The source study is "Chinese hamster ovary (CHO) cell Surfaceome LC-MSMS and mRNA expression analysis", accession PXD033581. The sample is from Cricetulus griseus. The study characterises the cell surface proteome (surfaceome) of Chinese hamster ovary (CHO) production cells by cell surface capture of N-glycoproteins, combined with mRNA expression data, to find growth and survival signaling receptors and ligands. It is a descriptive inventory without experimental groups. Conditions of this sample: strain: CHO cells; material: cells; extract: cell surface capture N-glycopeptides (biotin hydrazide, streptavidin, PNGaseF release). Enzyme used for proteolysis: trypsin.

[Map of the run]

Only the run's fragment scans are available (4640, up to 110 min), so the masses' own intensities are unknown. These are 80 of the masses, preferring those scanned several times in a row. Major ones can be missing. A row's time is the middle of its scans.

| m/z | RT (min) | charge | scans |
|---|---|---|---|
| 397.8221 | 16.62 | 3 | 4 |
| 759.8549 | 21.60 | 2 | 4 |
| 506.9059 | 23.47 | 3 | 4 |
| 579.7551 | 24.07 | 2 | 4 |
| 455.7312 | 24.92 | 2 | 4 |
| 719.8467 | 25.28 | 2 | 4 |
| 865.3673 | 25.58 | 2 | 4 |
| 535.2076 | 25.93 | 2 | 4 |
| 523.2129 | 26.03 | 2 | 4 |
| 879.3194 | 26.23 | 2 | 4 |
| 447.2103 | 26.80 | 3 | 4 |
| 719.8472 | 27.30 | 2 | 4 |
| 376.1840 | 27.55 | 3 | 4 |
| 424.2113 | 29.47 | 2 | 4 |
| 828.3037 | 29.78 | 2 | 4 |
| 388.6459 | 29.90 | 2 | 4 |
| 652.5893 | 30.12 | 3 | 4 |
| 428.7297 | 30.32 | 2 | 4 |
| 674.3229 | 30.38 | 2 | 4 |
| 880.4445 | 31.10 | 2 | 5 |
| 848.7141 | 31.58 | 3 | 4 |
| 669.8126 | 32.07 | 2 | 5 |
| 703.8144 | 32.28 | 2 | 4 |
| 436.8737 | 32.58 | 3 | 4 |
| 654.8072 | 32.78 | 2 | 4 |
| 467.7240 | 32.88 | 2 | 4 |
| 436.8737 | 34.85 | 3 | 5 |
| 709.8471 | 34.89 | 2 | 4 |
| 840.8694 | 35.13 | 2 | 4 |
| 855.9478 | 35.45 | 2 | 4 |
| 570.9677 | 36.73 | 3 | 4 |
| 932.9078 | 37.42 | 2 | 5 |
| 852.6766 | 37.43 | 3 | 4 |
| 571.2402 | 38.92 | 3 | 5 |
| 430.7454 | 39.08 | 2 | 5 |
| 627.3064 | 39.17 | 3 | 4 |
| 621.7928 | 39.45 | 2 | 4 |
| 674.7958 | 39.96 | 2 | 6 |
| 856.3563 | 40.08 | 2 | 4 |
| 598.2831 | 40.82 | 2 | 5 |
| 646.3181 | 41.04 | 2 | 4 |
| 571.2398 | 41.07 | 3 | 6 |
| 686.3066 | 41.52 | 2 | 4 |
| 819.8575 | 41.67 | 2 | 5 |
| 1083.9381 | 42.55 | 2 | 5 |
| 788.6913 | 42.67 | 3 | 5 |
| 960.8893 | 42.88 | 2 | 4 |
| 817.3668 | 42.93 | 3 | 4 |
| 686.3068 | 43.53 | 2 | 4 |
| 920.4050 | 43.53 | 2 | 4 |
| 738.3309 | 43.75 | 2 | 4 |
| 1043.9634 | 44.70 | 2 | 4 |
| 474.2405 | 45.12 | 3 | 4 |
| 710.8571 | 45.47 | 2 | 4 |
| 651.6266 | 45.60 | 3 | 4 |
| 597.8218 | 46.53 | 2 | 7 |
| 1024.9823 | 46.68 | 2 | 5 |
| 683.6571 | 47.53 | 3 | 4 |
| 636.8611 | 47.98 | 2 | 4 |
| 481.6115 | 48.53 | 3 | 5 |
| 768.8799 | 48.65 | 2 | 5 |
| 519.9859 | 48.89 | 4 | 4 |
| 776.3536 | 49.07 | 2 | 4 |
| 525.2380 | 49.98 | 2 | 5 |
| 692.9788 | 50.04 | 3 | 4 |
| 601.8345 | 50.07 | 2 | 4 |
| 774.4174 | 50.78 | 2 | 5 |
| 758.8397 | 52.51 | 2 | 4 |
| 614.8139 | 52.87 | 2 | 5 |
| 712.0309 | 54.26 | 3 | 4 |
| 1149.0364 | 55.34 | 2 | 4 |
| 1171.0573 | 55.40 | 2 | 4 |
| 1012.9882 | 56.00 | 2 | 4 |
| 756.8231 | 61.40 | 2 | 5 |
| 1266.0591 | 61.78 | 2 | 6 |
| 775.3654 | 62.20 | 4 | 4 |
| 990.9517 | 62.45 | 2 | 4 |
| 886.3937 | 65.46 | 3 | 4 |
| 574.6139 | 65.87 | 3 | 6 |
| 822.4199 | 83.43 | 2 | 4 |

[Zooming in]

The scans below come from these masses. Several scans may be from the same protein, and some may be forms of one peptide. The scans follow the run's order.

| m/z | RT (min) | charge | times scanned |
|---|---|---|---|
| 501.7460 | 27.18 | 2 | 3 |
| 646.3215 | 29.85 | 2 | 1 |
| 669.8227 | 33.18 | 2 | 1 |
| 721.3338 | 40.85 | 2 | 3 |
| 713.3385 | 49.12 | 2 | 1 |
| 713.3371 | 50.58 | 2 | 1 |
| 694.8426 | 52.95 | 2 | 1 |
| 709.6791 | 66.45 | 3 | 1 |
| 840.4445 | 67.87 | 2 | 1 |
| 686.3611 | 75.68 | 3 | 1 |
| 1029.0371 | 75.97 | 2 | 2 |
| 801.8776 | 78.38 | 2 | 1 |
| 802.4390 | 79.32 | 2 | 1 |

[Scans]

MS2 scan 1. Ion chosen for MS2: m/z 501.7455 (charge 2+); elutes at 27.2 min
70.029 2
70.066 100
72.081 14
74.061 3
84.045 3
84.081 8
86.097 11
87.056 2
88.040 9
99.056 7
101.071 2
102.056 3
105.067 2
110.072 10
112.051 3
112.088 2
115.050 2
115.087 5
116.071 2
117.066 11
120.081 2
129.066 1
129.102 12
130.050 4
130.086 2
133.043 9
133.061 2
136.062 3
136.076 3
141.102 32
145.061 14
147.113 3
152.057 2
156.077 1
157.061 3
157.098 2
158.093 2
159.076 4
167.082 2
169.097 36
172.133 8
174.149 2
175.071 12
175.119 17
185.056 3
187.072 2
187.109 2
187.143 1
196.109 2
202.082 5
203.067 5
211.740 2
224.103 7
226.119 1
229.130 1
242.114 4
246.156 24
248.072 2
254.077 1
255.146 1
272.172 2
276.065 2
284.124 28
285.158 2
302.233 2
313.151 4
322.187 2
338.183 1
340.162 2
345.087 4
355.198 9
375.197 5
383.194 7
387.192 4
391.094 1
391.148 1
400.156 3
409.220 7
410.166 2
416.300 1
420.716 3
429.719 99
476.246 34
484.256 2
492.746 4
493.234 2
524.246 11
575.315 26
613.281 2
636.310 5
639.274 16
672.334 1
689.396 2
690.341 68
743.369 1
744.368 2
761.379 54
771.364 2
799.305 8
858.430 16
Peptide matches:
1) GSPAN[Deamidated]VTEAR, 99%
From: Phospholipid phosphatase 2 (H671_5g15083, A0A061I312)
Peak labels:
  175.119 y1
  246.156 y2
  375.197 y3
  476.246 y4
  575.315 y5
  690.341 y6
  761.379 y7
  858.430 y8
  429.719 y8++
  145.061 b2
  242.114 b3
  313.151 b4
  158.093 y1-NH3
  229.130 y2-NH3
  672.334 y6-H2O
  743.369 y7-H2O
  420.716 y8-H2O++
  224.103 b3-H2O
  410.166 b5-H2O
  117.066 a2
  285.158 a4
  492.746 precursor-H2O++
  493.234 precursor-NH3++
  141.102 PA-CO internal
  159.076 AN[Deamidated]-CO internal
  169.097 PA internal
  187.072 AN[Deamidated] internal
  284.124 PAN[Deamidated] internal
  383.194 PAN[Deamidated]V internal
  613.281 PAN[Deamidated]VTE internal
  70.066 imm P
  72.081 imm V
  74.061 imm T
  84.045 imm E-H2O
  102.056 imm E
  112.088 imm R-NH3

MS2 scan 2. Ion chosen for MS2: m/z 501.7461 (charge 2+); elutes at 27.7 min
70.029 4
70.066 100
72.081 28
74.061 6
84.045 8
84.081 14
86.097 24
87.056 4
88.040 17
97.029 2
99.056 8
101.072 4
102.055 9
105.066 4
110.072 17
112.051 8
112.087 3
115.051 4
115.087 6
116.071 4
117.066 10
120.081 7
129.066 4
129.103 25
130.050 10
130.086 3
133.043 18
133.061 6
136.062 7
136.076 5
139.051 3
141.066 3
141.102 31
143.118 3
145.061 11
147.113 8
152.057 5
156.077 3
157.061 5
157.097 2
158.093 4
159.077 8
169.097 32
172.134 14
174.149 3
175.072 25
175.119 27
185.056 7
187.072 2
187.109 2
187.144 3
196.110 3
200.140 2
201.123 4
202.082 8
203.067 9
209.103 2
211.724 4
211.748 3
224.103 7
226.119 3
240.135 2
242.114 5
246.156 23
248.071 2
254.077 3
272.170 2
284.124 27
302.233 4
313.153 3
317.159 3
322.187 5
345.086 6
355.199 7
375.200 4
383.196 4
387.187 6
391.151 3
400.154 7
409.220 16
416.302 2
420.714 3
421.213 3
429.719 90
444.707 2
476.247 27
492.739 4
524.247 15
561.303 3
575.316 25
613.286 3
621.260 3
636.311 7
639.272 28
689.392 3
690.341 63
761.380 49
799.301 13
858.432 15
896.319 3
The same precursor as scan 1. The peaks in common include scan 1's y2, y3, y4, y5, y6, y7, y8 and y8++.
Peptide matches:
1) GSPAN[Deamidated]VTEAR, 99%
From: Phospholipid phosphatase 2 (H671_5g15083, A0A061I312)
Peak labels:
  175.119 y1
  246.156 y2
  375.200 y3
  476.247 y4
  575.316 y5
  690.341 y6
  761.380 y7
  858.432 y8
  429.719 y8++
  145.061 b2
  242.114 b3
  313.153 b4
  158.093 y1-NH3
  420.714 y8-H2O++
  224.103 b3-H2O
  117.066 a2
  492.739 precursor-H2O++
  141.102 PA-CO internal
  159.077 AN[Deamidated]-CO internal
  169.097 PA internal
  187.072 AN[Deamidated] internal
  201.123 VT internal
  284.124 PAN[Deamidated] internal
  383.196 PAN[Deamidated]V internal
  387.187 AN[Deamidated]VT internal
  613.286 PAN[Deamidated]VTE internal
  70.066 imm P
  72.081 imm V
  74.061 imm T
  84.045 imm E-H2O
  102.055 imm E
  112.087 imm R-NH3

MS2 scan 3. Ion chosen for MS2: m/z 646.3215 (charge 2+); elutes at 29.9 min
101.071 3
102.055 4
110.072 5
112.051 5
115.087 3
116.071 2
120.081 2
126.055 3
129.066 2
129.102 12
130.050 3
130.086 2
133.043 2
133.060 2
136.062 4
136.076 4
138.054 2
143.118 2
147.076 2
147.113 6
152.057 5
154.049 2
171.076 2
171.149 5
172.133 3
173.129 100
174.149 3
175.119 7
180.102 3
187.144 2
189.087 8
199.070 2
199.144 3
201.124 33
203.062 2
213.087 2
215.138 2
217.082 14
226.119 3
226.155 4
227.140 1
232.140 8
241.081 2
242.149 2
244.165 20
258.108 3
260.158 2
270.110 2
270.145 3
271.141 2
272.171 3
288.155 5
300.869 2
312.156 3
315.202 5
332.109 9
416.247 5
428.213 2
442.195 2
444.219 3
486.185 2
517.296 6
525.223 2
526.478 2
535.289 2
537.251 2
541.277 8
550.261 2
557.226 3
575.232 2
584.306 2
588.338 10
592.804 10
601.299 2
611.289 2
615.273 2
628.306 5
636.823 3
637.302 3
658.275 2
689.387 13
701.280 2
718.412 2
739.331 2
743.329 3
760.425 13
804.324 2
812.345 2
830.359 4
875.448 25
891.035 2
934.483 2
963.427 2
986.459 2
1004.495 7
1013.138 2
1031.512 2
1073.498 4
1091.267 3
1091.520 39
Peptide matches:
1) SISEN[Deamidated]ATATTAPK, 99%
From: SUN domain-containing ossification factor (Suco, A0A9J7G092)
Peak labels:
  147.113 y1
  244.165 y2
  315.202 y3
  416.247 y4
  517.296 y5
  588.338 y6
  689.387 y7
  760.425 y8
  875.448 y9
  1004.495 y10
  1091.520 y11
  201.124 b2
  288.155 b3
  129.102 y1-H2O
  130.086 y1-NH3
  226.155 y2-H2O
  227.140 y2-NH3
  1073.498 y11-H2O
  537.251 y11-H2O++
  270.145 b3-H2O
  173.129 a2
  260.158 a3
  189.087 SE-CO internal
  199.070 SE-H2O internal
  217.082 SE internal
  332.109 SEN[Deamidated] internal
  102.055 imm E

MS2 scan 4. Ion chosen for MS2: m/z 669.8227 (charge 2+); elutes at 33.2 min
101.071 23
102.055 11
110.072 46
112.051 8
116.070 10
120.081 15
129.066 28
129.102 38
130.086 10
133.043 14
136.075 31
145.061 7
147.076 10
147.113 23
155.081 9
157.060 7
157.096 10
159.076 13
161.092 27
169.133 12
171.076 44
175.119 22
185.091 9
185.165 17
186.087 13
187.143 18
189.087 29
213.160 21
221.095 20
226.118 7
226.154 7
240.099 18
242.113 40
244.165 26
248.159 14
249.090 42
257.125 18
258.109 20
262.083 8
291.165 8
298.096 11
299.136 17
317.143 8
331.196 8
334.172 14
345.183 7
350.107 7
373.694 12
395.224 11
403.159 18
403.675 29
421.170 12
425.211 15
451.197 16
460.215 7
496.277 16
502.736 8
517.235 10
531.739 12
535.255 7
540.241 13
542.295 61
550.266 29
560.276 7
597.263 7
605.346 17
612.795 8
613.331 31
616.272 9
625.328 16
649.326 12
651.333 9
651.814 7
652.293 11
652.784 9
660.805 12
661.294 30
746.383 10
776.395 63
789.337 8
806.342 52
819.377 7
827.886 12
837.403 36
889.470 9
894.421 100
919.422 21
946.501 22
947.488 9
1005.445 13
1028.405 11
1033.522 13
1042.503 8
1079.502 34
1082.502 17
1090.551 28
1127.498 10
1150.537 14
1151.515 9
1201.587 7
Peptide matches:
1) M[Oxidation]TGSGIYAPNSPK, 99%
From: Pantetheinase (Vnn1, G3I740)
Peak labels:
  147.113 y1
  244.165 y2
  331.196 y3
  542.295 y5
  613.331 y6
  776.395 y7
  889.470 y8
  946.501 y9
  1033.522 y10
  1090.551 y11
  249.090 b2
  129.102 y1-H2O
  130.086 y1-NH3
  226.154 y2-H2O
  185.091 b2-CH4SO
  242.113 b3-CH4SO
  221.095 a2
  299.136 PNS internal
  136.075 imm Y

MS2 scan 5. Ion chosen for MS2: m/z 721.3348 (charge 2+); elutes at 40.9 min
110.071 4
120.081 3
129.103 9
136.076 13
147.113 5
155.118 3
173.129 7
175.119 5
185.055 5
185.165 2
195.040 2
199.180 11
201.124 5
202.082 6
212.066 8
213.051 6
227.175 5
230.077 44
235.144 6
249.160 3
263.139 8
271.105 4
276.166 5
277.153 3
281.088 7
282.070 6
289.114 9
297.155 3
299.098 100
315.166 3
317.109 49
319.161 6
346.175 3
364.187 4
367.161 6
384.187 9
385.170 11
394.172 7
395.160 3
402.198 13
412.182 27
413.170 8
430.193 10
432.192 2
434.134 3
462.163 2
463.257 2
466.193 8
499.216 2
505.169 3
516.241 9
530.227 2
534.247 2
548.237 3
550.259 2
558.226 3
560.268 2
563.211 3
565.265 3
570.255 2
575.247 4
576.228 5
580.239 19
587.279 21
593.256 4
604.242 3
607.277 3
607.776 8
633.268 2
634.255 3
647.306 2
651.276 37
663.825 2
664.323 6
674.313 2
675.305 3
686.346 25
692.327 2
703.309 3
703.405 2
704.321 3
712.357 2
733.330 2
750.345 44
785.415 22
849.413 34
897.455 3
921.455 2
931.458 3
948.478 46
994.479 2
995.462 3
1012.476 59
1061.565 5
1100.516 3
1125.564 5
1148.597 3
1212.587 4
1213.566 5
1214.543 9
Peptide matches:
1) NN[Deamidated]SIYVVANM[Oxidation]GDK, 65%
2) N[Deamidated]NSIYVVANM[Oxidation]GDK, 35%
From: Pantetheinase (Vnn1, G3I740)
Peak labels for the first candidate:
  147.113 y1
  319.161 y3
  466.193 y4
  580.239 y5
  651.276 y6
  750.345 y7
  849.413 y8
  1012.476 y9
  1125.564 y10
  1212.587 y11
  230.077 b2
  317.109 b3
  430.193 b4
  593.256 b5
  692.327 b6
  129.103 y1-H2O
  516.241 y5-CH4SO
  563.211 y5-NH3
  587.279 y6-CH4SO
  633.268 y6-H2O
  634.255 y6-NH3
  686.346 y7-CH4SO
  367.161 y7-NH3++
  785.415 y8-CH4SO
  948.478 y9-CH4SO
  1061.565 y10-CH4SO
  1148.597 y11-CH4SO
  212.066 b2-H2O
  213.051 b2-NH3
  299.098 b3-H2O
  412.182 b4-H2O
  413.170 b4-NH3
  575.247 b5-H2O
  576.228 b5-NH3
  674.313 b6-H2O
  675.305 b6-NH3
  202.082 a2
  289.114 a3
  402.198 a4
  565.265 a5
  173.129 SI-CO internal
  201.124 SI internal
  235.144 YV-CO internal
  249.160 IY-CO internal
  263.139 YV internal
  277.153 IY internal
  346.175 SIY-H2O internal
  364.187 SIY internal
  432.192 VANM[Oxidation] internal
  434.134 NM[Oxidation]GD internal
  463.257 SIYV internal
  136.076 imm Y

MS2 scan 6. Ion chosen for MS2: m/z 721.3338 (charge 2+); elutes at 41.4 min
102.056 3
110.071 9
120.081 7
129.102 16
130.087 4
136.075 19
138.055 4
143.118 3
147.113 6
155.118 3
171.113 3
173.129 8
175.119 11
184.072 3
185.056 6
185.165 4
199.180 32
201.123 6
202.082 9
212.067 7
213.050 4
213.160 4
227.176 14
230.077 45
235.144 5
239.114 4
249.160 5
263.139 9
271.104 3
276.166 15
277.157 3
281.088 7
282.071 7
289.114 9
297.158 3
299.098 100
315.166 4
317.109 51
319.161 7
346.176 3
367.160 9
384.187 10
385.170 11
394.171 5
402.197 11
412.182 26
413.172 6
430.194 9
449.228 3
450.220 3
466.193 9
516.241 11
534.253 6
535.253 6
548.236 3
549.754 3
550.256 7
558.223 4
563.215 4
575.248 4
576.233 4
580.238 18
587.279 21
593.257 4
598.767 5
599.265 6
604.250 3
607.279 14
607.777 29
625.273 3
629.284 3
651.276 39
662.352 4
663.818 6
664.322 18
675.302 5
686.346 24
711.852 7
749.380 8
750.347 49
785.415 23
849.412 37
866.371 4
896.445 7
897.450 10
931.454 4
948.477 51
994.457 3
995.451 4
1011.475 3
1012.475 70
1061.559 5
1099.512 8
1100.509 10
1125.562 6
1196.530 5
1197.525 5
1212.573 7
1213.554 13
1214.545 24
Peptide matches:
1) NN[Deamidated]SIYVVANM[Oxidation]GDK, 80%
2) N[Deamidated]NSIYVVANM[Oxidation]GDK, 20%
From: Pantetheinase (Vnn1, G3I740)
Peak labels for the first candidate:
  147.113 y1
  319.161 y3
  466.193 y4
  580.238 y5
  651.276 y6
  750.347 y7
  849.412 y8
  1012.475 y9
  1125.562 y10
  230.077 b2
  317.109 b3
  430.194 b4
  593.257 b5
  129.102 y1-H2O
  130.087 y1-NH3
  516.241 y5-CH4SO
  563.215 y5-NH3
  587.279 y6-CH4SO
  686.346 y7-CH4SO
  367.160 y7-NH3++
  785.415 y8-CH4SO
  948.477 y9-CH4SO
  994.457 y9-H2O
  995.451 y9-NH3
  1061.559 y10-CH4SO
  212.067 b2-H2O
  213.050 b2-NH3
  299.098 b3-H2O
  412.182 b4-H2O
  413.172 b4-NH3
  575.248 b5-H2O
  576.233 b5-NH3
  675.302 b6-NH3
  202.082 a2
  289.114 a3
  402.197 a4
  143.118 VA-CO internal
  171.113 VA internal
  173.129 SI-CO internal
  201.123 SI internal
  235.144 YV-CO internal
  249.160 IY-CO internal
  263.139 YV internal
  277.157 IY internal
  136.075 imm Y

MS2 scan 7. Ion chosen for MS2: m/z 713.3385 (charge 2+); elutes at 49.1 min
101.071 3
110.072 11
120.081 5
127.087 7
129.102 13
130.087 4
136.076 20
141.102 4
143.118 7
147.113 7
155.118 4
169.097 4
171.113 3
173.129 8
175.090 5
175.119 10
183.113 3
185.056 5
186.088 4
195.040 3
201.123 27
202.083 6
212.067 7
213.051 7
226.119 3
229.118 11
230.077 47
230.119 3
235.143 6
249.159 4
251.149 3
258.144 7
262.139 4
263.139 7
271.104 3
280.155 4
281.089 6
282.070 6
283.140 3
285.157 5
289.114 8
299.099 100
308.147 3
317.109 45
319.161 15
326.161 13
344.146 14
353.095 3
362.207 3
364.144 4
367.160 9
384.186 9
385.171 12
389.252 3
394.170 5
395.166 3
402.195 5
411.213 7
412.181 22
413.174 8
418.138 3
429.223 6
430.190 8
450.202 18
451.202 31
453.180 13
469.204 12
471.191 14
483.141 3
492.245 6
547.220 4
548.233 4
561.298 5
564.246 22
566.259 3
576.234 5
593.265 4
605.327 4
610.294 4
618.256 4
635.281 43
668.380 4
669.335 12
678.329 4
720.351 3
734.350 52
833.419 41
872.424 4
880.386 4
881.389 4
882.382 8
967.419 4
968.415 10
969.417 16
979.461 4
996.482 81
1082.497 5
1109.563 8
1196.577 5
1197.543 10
Peptide matches:
1) NN[Deamidated]SIYVVANMGDK, 70%
2) N[Deamidated]NSIYVVANMGDK, 30%
From: Pantetheinase (Vnn1, G3I740)
Peak labels for the first candidate:
  147.113 y1
  262.139 y2
  319.161 y3
  450.202 y4
  564.246 y5
  635.281 y6
  734.350 y7
  833.419 y8
  996.482 y9
  1109.563 y10
  230.077 b2
  317.109 b3
  430.190 b4
  129.102 y1-H2O
  130.087 y1-NH3
  547.220 y5-NH3
  618.256 y6-NH3
  979.461 y9-NH3
  212.067 b2-H2O
  213.051 b2-NH3
  299.099 b3-H2O
  412.181 b4-H2O
  576.234 b5-NH3
  202.083 a2
  289.114 a3
  143.118 VA-CO internal
  171.113 VA internal
  173.129 SI-CO internal
  183.113 SI-H2O internal
  186.088 AN internal
  201.123 SI internal
  235.143 YV-CO internal
  263.139 YV internal
  285.157 VAN internal
  362.207 YVV internal
  418.138 NMGD internal
  136.076 imm Y

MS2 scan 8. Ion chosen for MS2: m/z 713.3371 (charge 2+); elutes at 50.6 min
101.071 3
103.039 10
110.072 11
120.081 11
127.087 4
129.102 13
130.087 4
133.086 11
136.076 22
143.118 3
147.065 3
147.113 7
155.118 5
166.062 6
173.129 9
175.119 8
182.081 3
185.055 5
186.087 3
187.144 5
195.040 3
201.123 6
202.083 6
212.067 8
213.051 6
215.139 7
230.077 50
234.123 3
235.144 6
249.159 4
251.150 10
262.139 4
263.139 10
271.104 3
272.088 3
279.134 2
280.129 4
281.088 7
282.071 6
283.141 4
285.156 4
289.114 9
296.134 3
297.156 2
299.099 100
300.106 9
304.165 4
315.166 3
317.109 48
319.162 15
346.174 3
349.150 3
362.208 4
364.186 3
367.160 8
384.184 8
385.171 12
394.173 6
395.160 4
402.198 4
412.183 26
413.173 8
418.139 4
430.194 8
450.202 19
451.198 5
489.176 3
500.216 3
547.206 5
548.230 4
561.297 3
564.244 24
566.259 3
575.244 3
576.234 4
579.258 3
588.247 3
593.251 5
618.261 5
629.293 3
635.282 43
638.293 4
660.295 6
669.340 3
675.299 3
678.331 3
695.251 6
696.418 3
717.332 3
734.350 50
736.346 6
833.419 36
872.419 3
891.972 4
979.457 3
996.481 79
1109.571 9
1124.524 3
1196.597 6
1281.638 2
Peptide matches:
1) NN[Deamidated]SIYVVANMGDK, 75%
2) N[Deamidated]NSIYVVANMGDK, 20%
From: Pantetheinase (Vnn1, G3I740)
Peak labels for the first candidate:
  147.113 y1
  262.139 y2
  319.162 y3
  450.202 y4
  564.244 y5
  635.282 y6
  734.350 y7
  833.419 y8
  996.481 y9
  1109.571 y10
  1196.597 y11
  230.077 b2
  317.109 b3
  430.194 b4
  593.251 b5
  129.102 y1-H2O
  130.087 y1-NH3
  618.261 y6-NH3
  979.457 y9-NH3
  212.067 b2-H2O
  213.051 b2-NH3
  299.099 b3-H2O
  412.183 b4-H2O
  575.244 b5-H2O
  576.234 b5-NH3
  675.299 b6-NH3
  202.083 a2
  289.114 a3
  402.198 a4
  173.129 SI-CO internal
  186.087 AN internal
  201.123 SI internal
  235.144 YV-CO internal
  263.139 YV internal
  285.156 VAN internal
  346.174 SIY-H2O internal
  362.208 YVV internal
  364.186 SIY internal
  418.139 NMGD internal
  136.076 imm Y

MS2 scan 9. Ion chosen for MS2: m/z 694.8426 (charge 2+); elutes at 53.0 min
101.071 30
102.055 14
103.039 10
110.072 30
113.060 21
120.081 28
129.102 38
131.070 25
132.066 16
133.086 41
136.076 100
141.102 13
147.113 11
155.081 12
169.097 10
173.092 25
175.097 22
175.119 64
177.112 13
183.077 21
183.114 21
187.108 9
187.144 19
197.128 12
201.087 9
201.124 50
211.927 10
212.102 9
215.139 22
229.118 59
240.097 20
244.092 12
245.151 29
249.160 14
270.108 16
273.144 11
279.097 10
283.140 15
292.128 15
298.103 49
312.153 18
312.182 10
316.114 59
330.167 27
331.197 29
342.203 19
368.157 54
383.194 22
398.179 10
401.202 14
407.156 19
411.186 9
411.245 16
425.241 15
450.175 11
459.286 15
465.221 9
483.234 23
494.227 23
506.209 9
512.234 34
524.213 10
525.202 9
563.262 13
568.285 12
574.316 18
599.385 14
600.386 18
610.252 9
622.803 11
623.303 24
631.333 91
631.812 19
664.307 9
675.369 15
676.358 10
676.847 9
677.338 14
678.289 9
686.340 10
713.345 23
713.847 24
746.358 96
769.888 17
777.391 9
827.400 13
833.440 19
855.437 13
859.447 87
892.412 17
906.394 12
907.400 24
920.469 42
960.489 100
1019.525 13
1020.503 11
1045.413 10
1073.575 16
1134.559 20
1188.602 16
Peptide matches:
1) EAN[Deamidated]LTLDGYVHR, 99%
From: Contactin associated protein-like 1 (A0A8C2N713)
Peak labels:
  175.119 y1
  312.182 y2
  411.245 y3
  574.316 y4
  631.333 y5
  746.358 y6
  859.447 y7
  960.489 y8
  1073.575 y9
  1188.602 y10
  201.087 b2
  316.114 b3
  183.077 b2-H2O
  298.103 b3-H2O
  411.186 b4-H2O
  512.234 b5-H2O
  102.055 a1
  173.092 a2
  312.153 N[Deamidated]LT-H2O internal
  330.167 N[Deamidated]LT internal
  401.202 AN[Deamidated]LT internal
  110.072 imm H
  136.076 imm Y

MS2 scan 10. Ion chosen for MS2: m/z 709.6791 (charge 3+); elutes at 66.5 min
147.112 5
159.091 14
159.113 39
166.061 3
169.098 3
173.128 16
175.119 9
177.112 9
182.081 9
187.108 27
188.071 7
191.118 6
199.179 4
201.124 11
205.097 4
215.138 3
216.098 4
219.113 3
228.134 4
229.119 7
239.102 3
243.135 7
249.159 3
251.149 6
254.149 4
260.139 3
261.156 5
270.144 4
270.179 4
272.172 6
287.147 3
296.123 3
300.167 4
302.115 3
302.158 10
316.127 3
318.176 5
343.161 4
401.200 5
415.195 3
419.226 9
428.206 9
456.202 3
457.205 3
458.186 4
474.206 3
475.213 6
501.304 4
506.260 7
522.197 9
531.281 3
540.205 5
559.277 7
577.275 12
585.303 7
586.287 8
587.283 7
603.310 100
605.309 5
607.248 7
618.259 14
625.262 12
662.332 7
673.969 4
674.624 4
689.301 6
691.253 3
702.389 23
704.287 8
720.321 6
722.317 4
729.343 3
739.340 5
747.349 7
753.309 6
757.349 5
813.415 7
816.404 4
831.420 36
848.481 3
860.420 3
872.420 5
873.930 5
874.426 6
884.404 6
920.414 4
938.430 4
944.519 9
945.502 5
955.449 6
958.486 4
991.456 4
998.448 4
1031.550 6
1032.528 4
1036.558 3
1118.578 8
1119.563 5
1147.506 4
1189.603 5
Peptide matches:
1) SVVN[Deamidated]WTSYASSIEVPSTGNK, 98%
From: Pantetheinase (Vnn1, G3I740)
Peak labels:
  147.112 y1
  261.156 y2
  318.176 y3
  419.226 y4
  506.260 y5
  603.310 y6
  302.158 y6++
  702.389 y7
  831.420 y8
  944.519 y9
  1031.550 y10
  1118.578 y11
  1189.603 y12
  187.108 b2
  401.200 b4
  587.283 b5
  938.430 b8
  300.167 y3-H2O
  585.303 y6-H2O
  586.287 y6-NH3
  813.415 y8-H2O
  169.098 b2-H2O
  757.349 b7-H2O
  920.414 b8-H2O
  991.456 b9-H2O
  159.113 a2
  173.128 SI-CO internal
  201.124 SI internal
  215.138 IE-CO internal
  229.119 EV internal
  243.135 IE internal
  302.115 N[Deamidated]W internal
  343.161 PSTG internal
  457.205 PSTGN internal
  159.091 imm W

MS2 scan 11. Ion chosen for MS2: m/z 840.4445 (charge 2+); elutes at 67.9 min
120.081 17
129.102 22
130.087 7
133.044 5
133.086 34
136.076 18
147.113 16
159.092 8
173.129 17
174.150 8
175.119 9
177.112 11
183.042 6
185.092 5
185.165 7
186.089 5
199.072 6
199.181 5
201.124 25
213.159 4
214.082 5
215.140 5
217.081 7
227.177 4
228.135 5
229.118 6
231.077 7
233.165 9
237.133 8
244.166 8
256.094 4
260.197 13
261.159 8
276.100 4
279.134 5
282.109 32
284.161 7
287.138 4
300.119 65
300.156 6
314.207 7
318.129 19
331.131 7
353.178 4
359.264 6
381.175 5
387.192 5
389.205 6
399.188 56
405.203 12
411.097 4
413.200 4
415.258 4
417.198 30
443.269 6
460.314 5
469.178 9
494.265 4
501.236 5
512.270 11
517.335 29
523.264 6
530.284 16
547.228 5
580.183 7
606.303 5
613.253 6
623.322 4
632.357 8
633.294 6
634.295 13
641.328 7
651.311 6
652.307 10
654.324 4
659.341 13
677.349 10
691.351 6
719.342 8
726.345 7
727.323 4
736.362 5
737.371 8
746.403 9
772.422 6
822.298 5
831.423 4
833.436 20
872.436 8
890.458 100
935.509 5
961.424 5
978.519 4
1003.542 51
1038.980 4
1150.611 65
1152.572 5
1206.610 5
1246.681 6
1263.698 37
Peptide matches:
1) N[Deamidated]TTVLFLGSNDGTVLK, 99%
From: Semaphorin-6C (Sema6c, A0A9J7H898)
Peak labels:
  147.113 y1
  260.197 y2
  359.264 y3
  460.314 y4
  517.335 y5
  632.357 y6
  746.403 y7
  833.436 y8
  890.458 y9
  1003.542 y10
  1150.611 y11
  1263.698 y12
  217.081 b2
  318.129 b3
  417.198 b4
  530.284 b5
  677.349 b6
  129.102 y1-H2O
  130.087 y1-NH3
  1246.681 y12-NH3
  199.072 b2-H2O
  300.119 b3-H2O
  399.188 b4-H2O
  512.270 b5-H2O
  659.341 b6-H2O
  772.422 b7-H2O
  389.205 a4
  173.129 TV-CO internal
  185.165 VL-CO internal
  201.124 TV internal
  213.159 VL internal
  233.165 LF-CO internal
  261.159 LF internal
  314.207 TVL internal
  415.258 TTVL internal
  120.081 imm F

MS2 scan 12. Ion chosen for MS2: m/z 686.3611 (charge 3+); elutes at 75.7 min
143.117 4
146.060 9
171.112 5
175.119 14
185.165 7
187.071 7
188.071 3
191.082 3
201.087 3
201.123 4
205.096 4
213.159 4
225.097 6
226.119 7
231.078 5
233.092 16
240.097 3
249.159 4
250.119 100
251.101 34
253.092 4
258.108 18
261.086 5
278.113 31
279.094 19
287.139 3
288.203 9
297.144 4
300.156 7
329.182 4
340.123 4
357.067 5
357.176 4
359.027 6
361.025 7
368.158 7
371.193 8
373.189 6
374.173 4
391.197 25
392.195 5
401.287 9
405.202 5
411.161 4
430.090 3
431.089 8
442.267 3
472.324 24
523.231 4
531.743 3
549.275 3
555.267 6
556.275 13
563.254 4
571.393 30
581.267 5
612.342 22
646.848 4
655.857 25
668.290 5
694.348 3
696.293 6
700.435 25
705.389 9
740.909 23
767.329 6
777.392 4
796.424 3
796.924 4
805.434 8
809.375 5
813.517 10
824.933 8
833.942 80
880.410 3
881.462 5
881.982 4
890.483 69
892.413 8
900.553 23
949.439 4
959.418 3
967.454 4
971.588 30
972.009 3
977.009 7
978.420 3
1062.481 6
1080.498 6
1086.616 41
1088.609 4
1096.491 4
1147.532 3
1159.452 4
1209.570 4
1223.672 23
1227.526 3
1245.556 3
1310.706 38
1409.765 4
Peptide matches:
1) NYLGEAVSHN[Deamidated]ASLEVAILR, 99%
From: Roundabout homolog 1 isoform X1 (Robo1, A0A9J7FTT0)
Peak labels:
  175.119 y1
  288.203 y2
  401.287 y3
  472.324 y4
  571.393 y5
  700.435 y6
  813.517 y7
  900.553 y8
  971.588 y9
  1086.616 y10
  1223.672 y11
  612.342 y11++
  1310.706 y12
  655.857 y12++
  1409.765 y13
  705.389 y13++
  740.909 y14++
  805.434 y15++
  833.942 y16++
  890.483 y17++
  972.009 y18++
  278.113 b2
  391.197 b3
  442.267 y8-NH3++
  646.848 y12-H2O++
  796.424 y15-H2O++
  796.924 y15-NH3++
  824.933 y16-H2O++
  261.086 b2-NH3
  373.189 b3-H2O
  374.173 b3-NH3
  1227.526 b12-NH3
  250.119 a2
  143.117 LG-CO internal
  171.112 LG internal
  187.071 GE internal
  201.087 EA internal
  201.123 SL internal
  225.097 SH internal
  240.097 GEA-H2O internal
  253.092 HN[Deamidated] internal
  258.108 GEA internal
  300.156 LGE internal
  340.123 SHN[Deamidated] internal
  357.176 GEAV internal
  371.193 LGEA internal
  411.161 SHN[Deamidated]A internal

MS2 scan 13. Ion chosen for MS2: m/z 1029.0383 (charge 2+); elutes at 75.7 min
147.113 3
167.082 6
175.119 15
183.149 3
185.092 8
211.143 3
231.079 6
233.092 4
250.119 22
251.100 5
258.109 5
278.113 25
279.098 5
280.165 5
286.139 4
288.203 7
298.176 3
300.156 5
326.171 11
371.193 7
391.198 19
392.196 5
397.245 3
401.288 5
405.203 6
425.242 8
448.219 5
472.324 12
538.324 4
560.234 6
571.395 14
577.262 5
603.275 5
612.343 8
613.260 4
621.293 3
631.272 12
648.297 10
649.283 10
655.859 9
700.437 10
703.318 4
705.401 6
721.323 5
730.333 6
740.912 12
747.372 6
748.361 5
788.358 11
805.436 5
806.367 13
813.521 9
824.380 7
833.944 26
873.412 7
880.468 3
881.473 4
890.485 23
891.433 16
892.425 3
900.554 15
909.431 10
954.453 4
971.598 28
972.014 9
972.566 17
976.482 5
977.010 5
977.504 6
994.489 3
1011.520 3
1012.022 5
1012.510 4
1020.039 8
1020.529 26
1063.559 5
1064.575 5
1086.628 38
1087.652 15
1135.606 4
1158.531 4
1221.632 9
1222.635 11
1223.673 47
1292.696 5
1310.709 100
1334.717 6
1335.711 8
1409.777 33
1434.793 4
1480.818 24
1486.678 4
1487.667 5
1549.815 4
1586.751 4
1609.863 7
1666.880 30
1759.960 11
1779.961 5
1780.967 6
The same neutral mass as scan 12, at another charge and at about the same time. The peaks in common include that scan's y12++, y13, y13++, y14++, y15++, y16++, y17++ and y18++.
Peptide matches:
1) NYLGEAVSHN[Deamidated]ASLEVAILR, 98%
From: Roundabout homolog 1 isoform X1 (Robo1, A0A9J7FTT0)
Peak labels:
  175.119 y1
  288.203 y2
  401.288 y3
  472.324 y4
  571.395 y5
  700.437 y6
  813.521 y7
  900.554 y8
  971.598 y9
  1086.628 y10
  1223.673 y11
  612.343 y11++
  1310.709 y12
  655.859 y12++
  1409.777 y13
  705.401 y13++
  1480.818 y14
  740.912 y14++
  1609.863 y15
  805.436 y15++
  1666.880 y16
  833.944 y16++
  1779.961 y17
  890.485 y17++
  972.014 y18++
  278.113 b2
  391.198 b3
  448.219 b4
  577.262 b5
  648.297 b6
  747.372 b7
  1486.678 b14
  1292.696 y12-H2O
  881.473 y17-H2O++
  560.234 b5-NH3
  631.272 b6-NH3
  730.333 b7-NH3
  250.119 a2
  1020.039 precursor-H2O++
  1020.529 precursor-NH3++
  258.109 GEA internal
  300.156 LGE internal
  371.193 LGEA internal
  1780.967 y17 isotope

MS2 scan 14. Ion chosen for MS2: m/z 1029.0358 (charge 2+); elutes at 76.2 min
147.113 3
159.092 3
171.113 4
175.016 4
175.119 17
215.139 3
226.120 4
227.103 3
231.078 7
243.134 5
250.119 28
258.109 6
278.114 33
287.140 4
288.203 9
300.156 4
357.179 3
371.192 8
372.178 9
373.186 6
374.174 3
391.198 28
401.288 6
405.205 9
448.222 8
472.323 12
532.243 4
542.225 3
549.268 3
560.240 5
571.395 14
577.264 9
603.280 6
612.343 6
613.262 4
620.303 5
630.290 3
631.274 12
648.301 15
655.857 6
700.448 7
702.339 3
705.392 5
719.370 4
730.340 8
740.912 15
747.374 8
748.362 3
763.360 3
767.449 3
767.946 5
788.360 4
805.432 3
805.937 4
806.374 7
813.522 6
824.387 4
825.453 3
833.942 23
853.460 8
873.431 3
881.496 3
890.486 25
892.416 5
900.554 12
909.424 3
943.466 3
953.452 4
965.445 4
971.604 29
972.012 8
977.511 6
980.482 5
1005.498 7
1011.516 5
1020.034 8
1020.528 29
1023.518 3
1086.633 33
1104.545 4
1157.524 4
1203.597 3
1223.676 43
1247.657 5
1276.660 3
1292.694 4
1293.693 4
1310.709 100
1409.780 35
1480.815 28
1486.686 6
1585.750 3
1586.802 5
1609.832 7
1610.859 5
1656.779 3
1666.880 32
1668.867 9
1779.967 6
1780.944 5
The same neutral mass as scan 12, in a different charge state. The peaks in common include scan 12's y12++, y13, y13++, y14++, y15++, y16++, y17++ and y18++.
Peptide matches:
1) NYLGEAVSHN[Deamidated]ASLEVAILR, 99%
From: Roundabout homolog 1 isoform X1 (Robo1, A0A9J7FTT0)
Peak labels:
  175.119 y1
  288.203 y2
  401.288 y3
  472.323 y4
  571.395 y5
  813.522 y7
  900.554 y8
  1223.676 y11
  612.343 y11++
  1310.709 y12
  655.857 y12++
  1409.780 y13
  705.392 y13++
  1480.815 y14
  740.912 y14++
  805.432 y15++
  1666.880 y16
  833.942 y16++
  1779.967 y17
  890.486 y17++
  972.012 y18++
  278.114 b2
  391.198 b3
  448.222 b4
  577.264 b5
  648.301 b6
  747.374 b7
  1157.524 b11
  1486.686 b14
  1585.750 b15
  1656.779 b16
  1292.694 y12-H2O
  1293.693 y12-NH3
  373.186 b3-H2O
  374.174 b3-NH3
  560.240 b5-NH3
  630.290 b6-H2O
  631.274 b6-NH3
  730.340 b7-NH3
  953.452 b9-H2O
  250.119 a2
  549.268 a5
  620.303 a6
  719.370 a7
  1020.034 precursor-H2O++
  1020.528 precursor-NH3++
  171.113 LG internal
  215.139 LE-CO internal
  243.134 LE internal
  258.109 GEA internal
  300.156 LGE internal
  357.179 GEAV internal
  371.192 LGEA internal
  805.937 y15++ isotope

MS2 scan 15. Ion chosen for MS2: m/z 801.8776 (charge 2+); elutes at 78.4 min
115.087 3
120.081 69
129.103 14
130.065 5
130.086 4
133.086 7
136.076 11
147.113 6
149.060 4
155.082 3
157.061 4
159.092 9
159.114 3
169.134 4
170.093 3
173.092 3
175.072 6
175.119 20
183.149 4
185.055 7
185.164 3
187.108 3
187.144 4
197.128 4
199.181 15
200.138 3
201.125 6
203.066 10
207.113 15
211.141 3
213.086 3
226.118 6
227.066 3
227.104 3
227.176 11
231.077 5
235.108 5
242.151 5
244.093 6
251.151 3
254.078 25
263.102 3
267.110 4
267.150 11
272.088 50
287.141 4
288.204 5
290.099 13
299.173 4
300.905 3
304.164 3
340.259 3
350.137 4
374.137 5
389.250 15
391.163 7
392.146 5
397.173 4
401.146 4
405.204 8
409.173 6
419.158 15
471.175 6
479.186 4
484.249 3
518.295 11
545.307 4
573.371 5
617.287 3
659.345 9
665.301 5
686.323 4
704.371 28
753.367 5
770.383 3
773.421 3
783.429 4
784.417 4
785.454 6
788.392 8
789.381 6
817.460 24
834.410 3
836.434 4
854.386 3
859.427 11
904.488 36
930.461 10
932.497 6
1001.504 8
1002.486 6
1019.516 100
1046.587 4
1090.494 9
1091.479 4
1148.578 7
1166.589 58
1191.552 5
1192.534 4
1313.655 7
Peptide matches:
1) N[Deamidated]SSFFN[Deamidated]SIWETIR, 99%
From: RIKEN cDNA 4930523C07 gene (Kiaa0040, G3GZM1)
Peak labels:
  175.119 y1
  288.204 y2
  389.250 y3
  518.295 y4
  704.371 y5
  817.460 y6
  904.488 y7
  1019.516 y8
  1166.589 y9
  1313.655 y10
  203.066 b2
  290.099 b3
  1001.504 y8-H2O
  1002.486 y8-NH3
  1148.578 y9-H2O
  185.055 b2-H2O
  272.088 b3-H2O
  419.158 b4-H2O
  175.072 a2
  201.125 SI internal
  207.113 SF-CO internal
  235.108 SF internal
  263.102 FN[Deamidated] internal
  350.137 FN[Deamidated]S internal
  120.081 imm F
  159.092 imm W

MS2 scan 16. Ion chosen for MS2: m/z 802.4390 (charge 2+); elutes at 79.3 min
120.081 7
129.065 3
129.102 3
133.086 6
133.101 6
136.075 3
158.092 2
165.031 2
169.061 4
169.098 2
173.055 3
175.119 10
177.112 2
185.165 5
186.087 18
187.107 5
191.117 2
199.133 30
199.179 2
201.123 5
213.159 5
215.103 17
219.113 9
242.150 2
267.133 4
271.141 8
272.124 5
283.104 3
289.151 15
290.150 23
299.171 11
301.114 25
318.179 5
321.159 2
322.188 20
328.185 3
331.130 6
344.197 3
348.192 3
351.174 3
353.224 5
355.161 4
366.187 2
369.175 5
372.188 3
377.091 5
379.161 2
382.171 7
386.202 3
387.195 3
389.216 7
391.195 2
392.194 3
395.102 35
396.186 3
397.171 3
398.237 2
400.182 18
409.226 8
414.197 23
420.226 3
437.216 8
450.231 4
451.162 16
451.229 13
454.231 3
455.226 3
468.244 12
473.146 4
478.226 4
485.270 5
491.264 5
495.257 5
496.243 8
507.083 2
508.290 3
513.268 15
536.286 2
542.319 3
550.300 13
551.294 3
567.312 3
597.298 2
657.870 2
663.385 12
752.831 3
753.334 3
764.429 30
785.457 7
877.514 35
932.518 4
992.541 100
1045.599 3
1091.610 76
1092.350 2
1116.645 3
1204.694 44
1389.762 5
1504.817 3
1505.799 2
Peptide matches:
1) VDGQLVN[Deamidated]LTLVEFR, 99%
From: Contactin associated protein-like 1 (A0A8C2N713)
Peak labels:
  175.119 y1
  322.188 y2
  451.229 y3
  550.300 y4
  663.385 y5
  764.429 y6
  877.514 y7
  992.541 y8
  1091.610 y9
  1204.694 y10
  1389.762 y12
  215.103 b2
  272.124 b3
  400.182 b4
  513.268 b5
  158.092 y1-NH3
  657.870 y11-H2O++
  382.171 b4-H2O
  495.257 b5-H2O
  496.243 b5-NH3
  187.107 a2
  372.188 a4
  485.270 a5
  173.055 DG internal
  185.165 LV-CO internal
  186.087 GQ internal
  213.159 LV internal
  242.150 QL internal
  299.171 GQL internal
  301.114 DGQ internal
  328.185 LVN[Deamidated] internal
  398.237 GQLV internal
  414.197 DGQL internal
  120.081 imm F

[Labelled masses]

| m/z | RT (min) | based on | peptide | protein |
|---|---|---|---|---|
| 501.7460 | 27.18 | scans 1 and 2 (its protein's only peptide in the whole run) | GSPAN[Deamidated]VTEAR | Phospholipid phosphatase 2 (A0A061I312) (rests on one peptide) |
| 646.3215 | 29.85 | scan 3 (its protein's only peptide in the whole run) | SISEN[Deamidated]ATATTAPK | Suco (rests on one peptide) |
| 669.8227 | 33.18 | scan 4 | M[Oxidation]TGSGIYAPNSPK | Vnn1 |
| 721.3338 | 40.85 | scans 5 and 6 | NN[Deamidated]SIYVVANM[Oxidation]GDK (site uncertain) | Vnn1 |
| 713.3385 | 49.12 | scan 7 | NN[Deamidated]SIYVVANMGDK (site uncertain) | Vnn1 |
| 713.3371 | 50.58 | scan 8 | NN[Deamidated]SIYVVANMGDK (site uncertain) | Vnn1 |
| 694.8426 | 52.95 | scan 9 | EAN[Deamidated]LTLDGYVHR | Contactin associated protein-like 1 (A0A8C2N713) |
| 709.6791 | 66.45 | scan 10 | SVVN[Deamidated]WTSYASSIEVPSTGNK | Vnn1 |
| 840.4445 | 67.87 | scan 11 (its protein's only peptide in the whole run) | N[Deamidated]TTVLFLGSNDGTVLK | Sema6c (rests on one peptide) |
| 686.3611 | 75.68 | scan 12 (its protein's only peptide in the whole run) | NYLGEAVSHN[Deamidated]ASLEVAILR | Robo1 (rests on one peptide) |
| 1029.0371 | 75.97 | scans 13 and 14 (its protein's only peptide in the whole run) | NYLGEAVSHN[Deamidated]ASLEVAILR | Robo1 (rests on one peptide) |
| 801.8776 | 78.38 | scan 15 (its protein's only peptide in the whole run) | N[Deamidated]SSFFN[Deamidated]SIWETIR | RIKEN cDNA 4930523C07 gene (G3GZM1) (rests on one peptide) |
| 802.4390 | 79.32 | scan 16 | VDGQLVN[Deamidated]LTLVEFR | Contactin associated protein-like 1 (A0A8C2N713) |

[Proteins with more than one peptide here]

- Scans 4, 5, 6, 7, 8 and 10: 3 peptides of Pantetheinase (Vnn1, G3I740). These scans cover residues 131-143, 275-287 and 312-331 of its 512 residues.
- Scans 9 and 16: 2 peptides of Contactin associated protein-like 1 (A0A8C2N713). These scans cover residues 283-294 and 521-534 of its 1401 residues.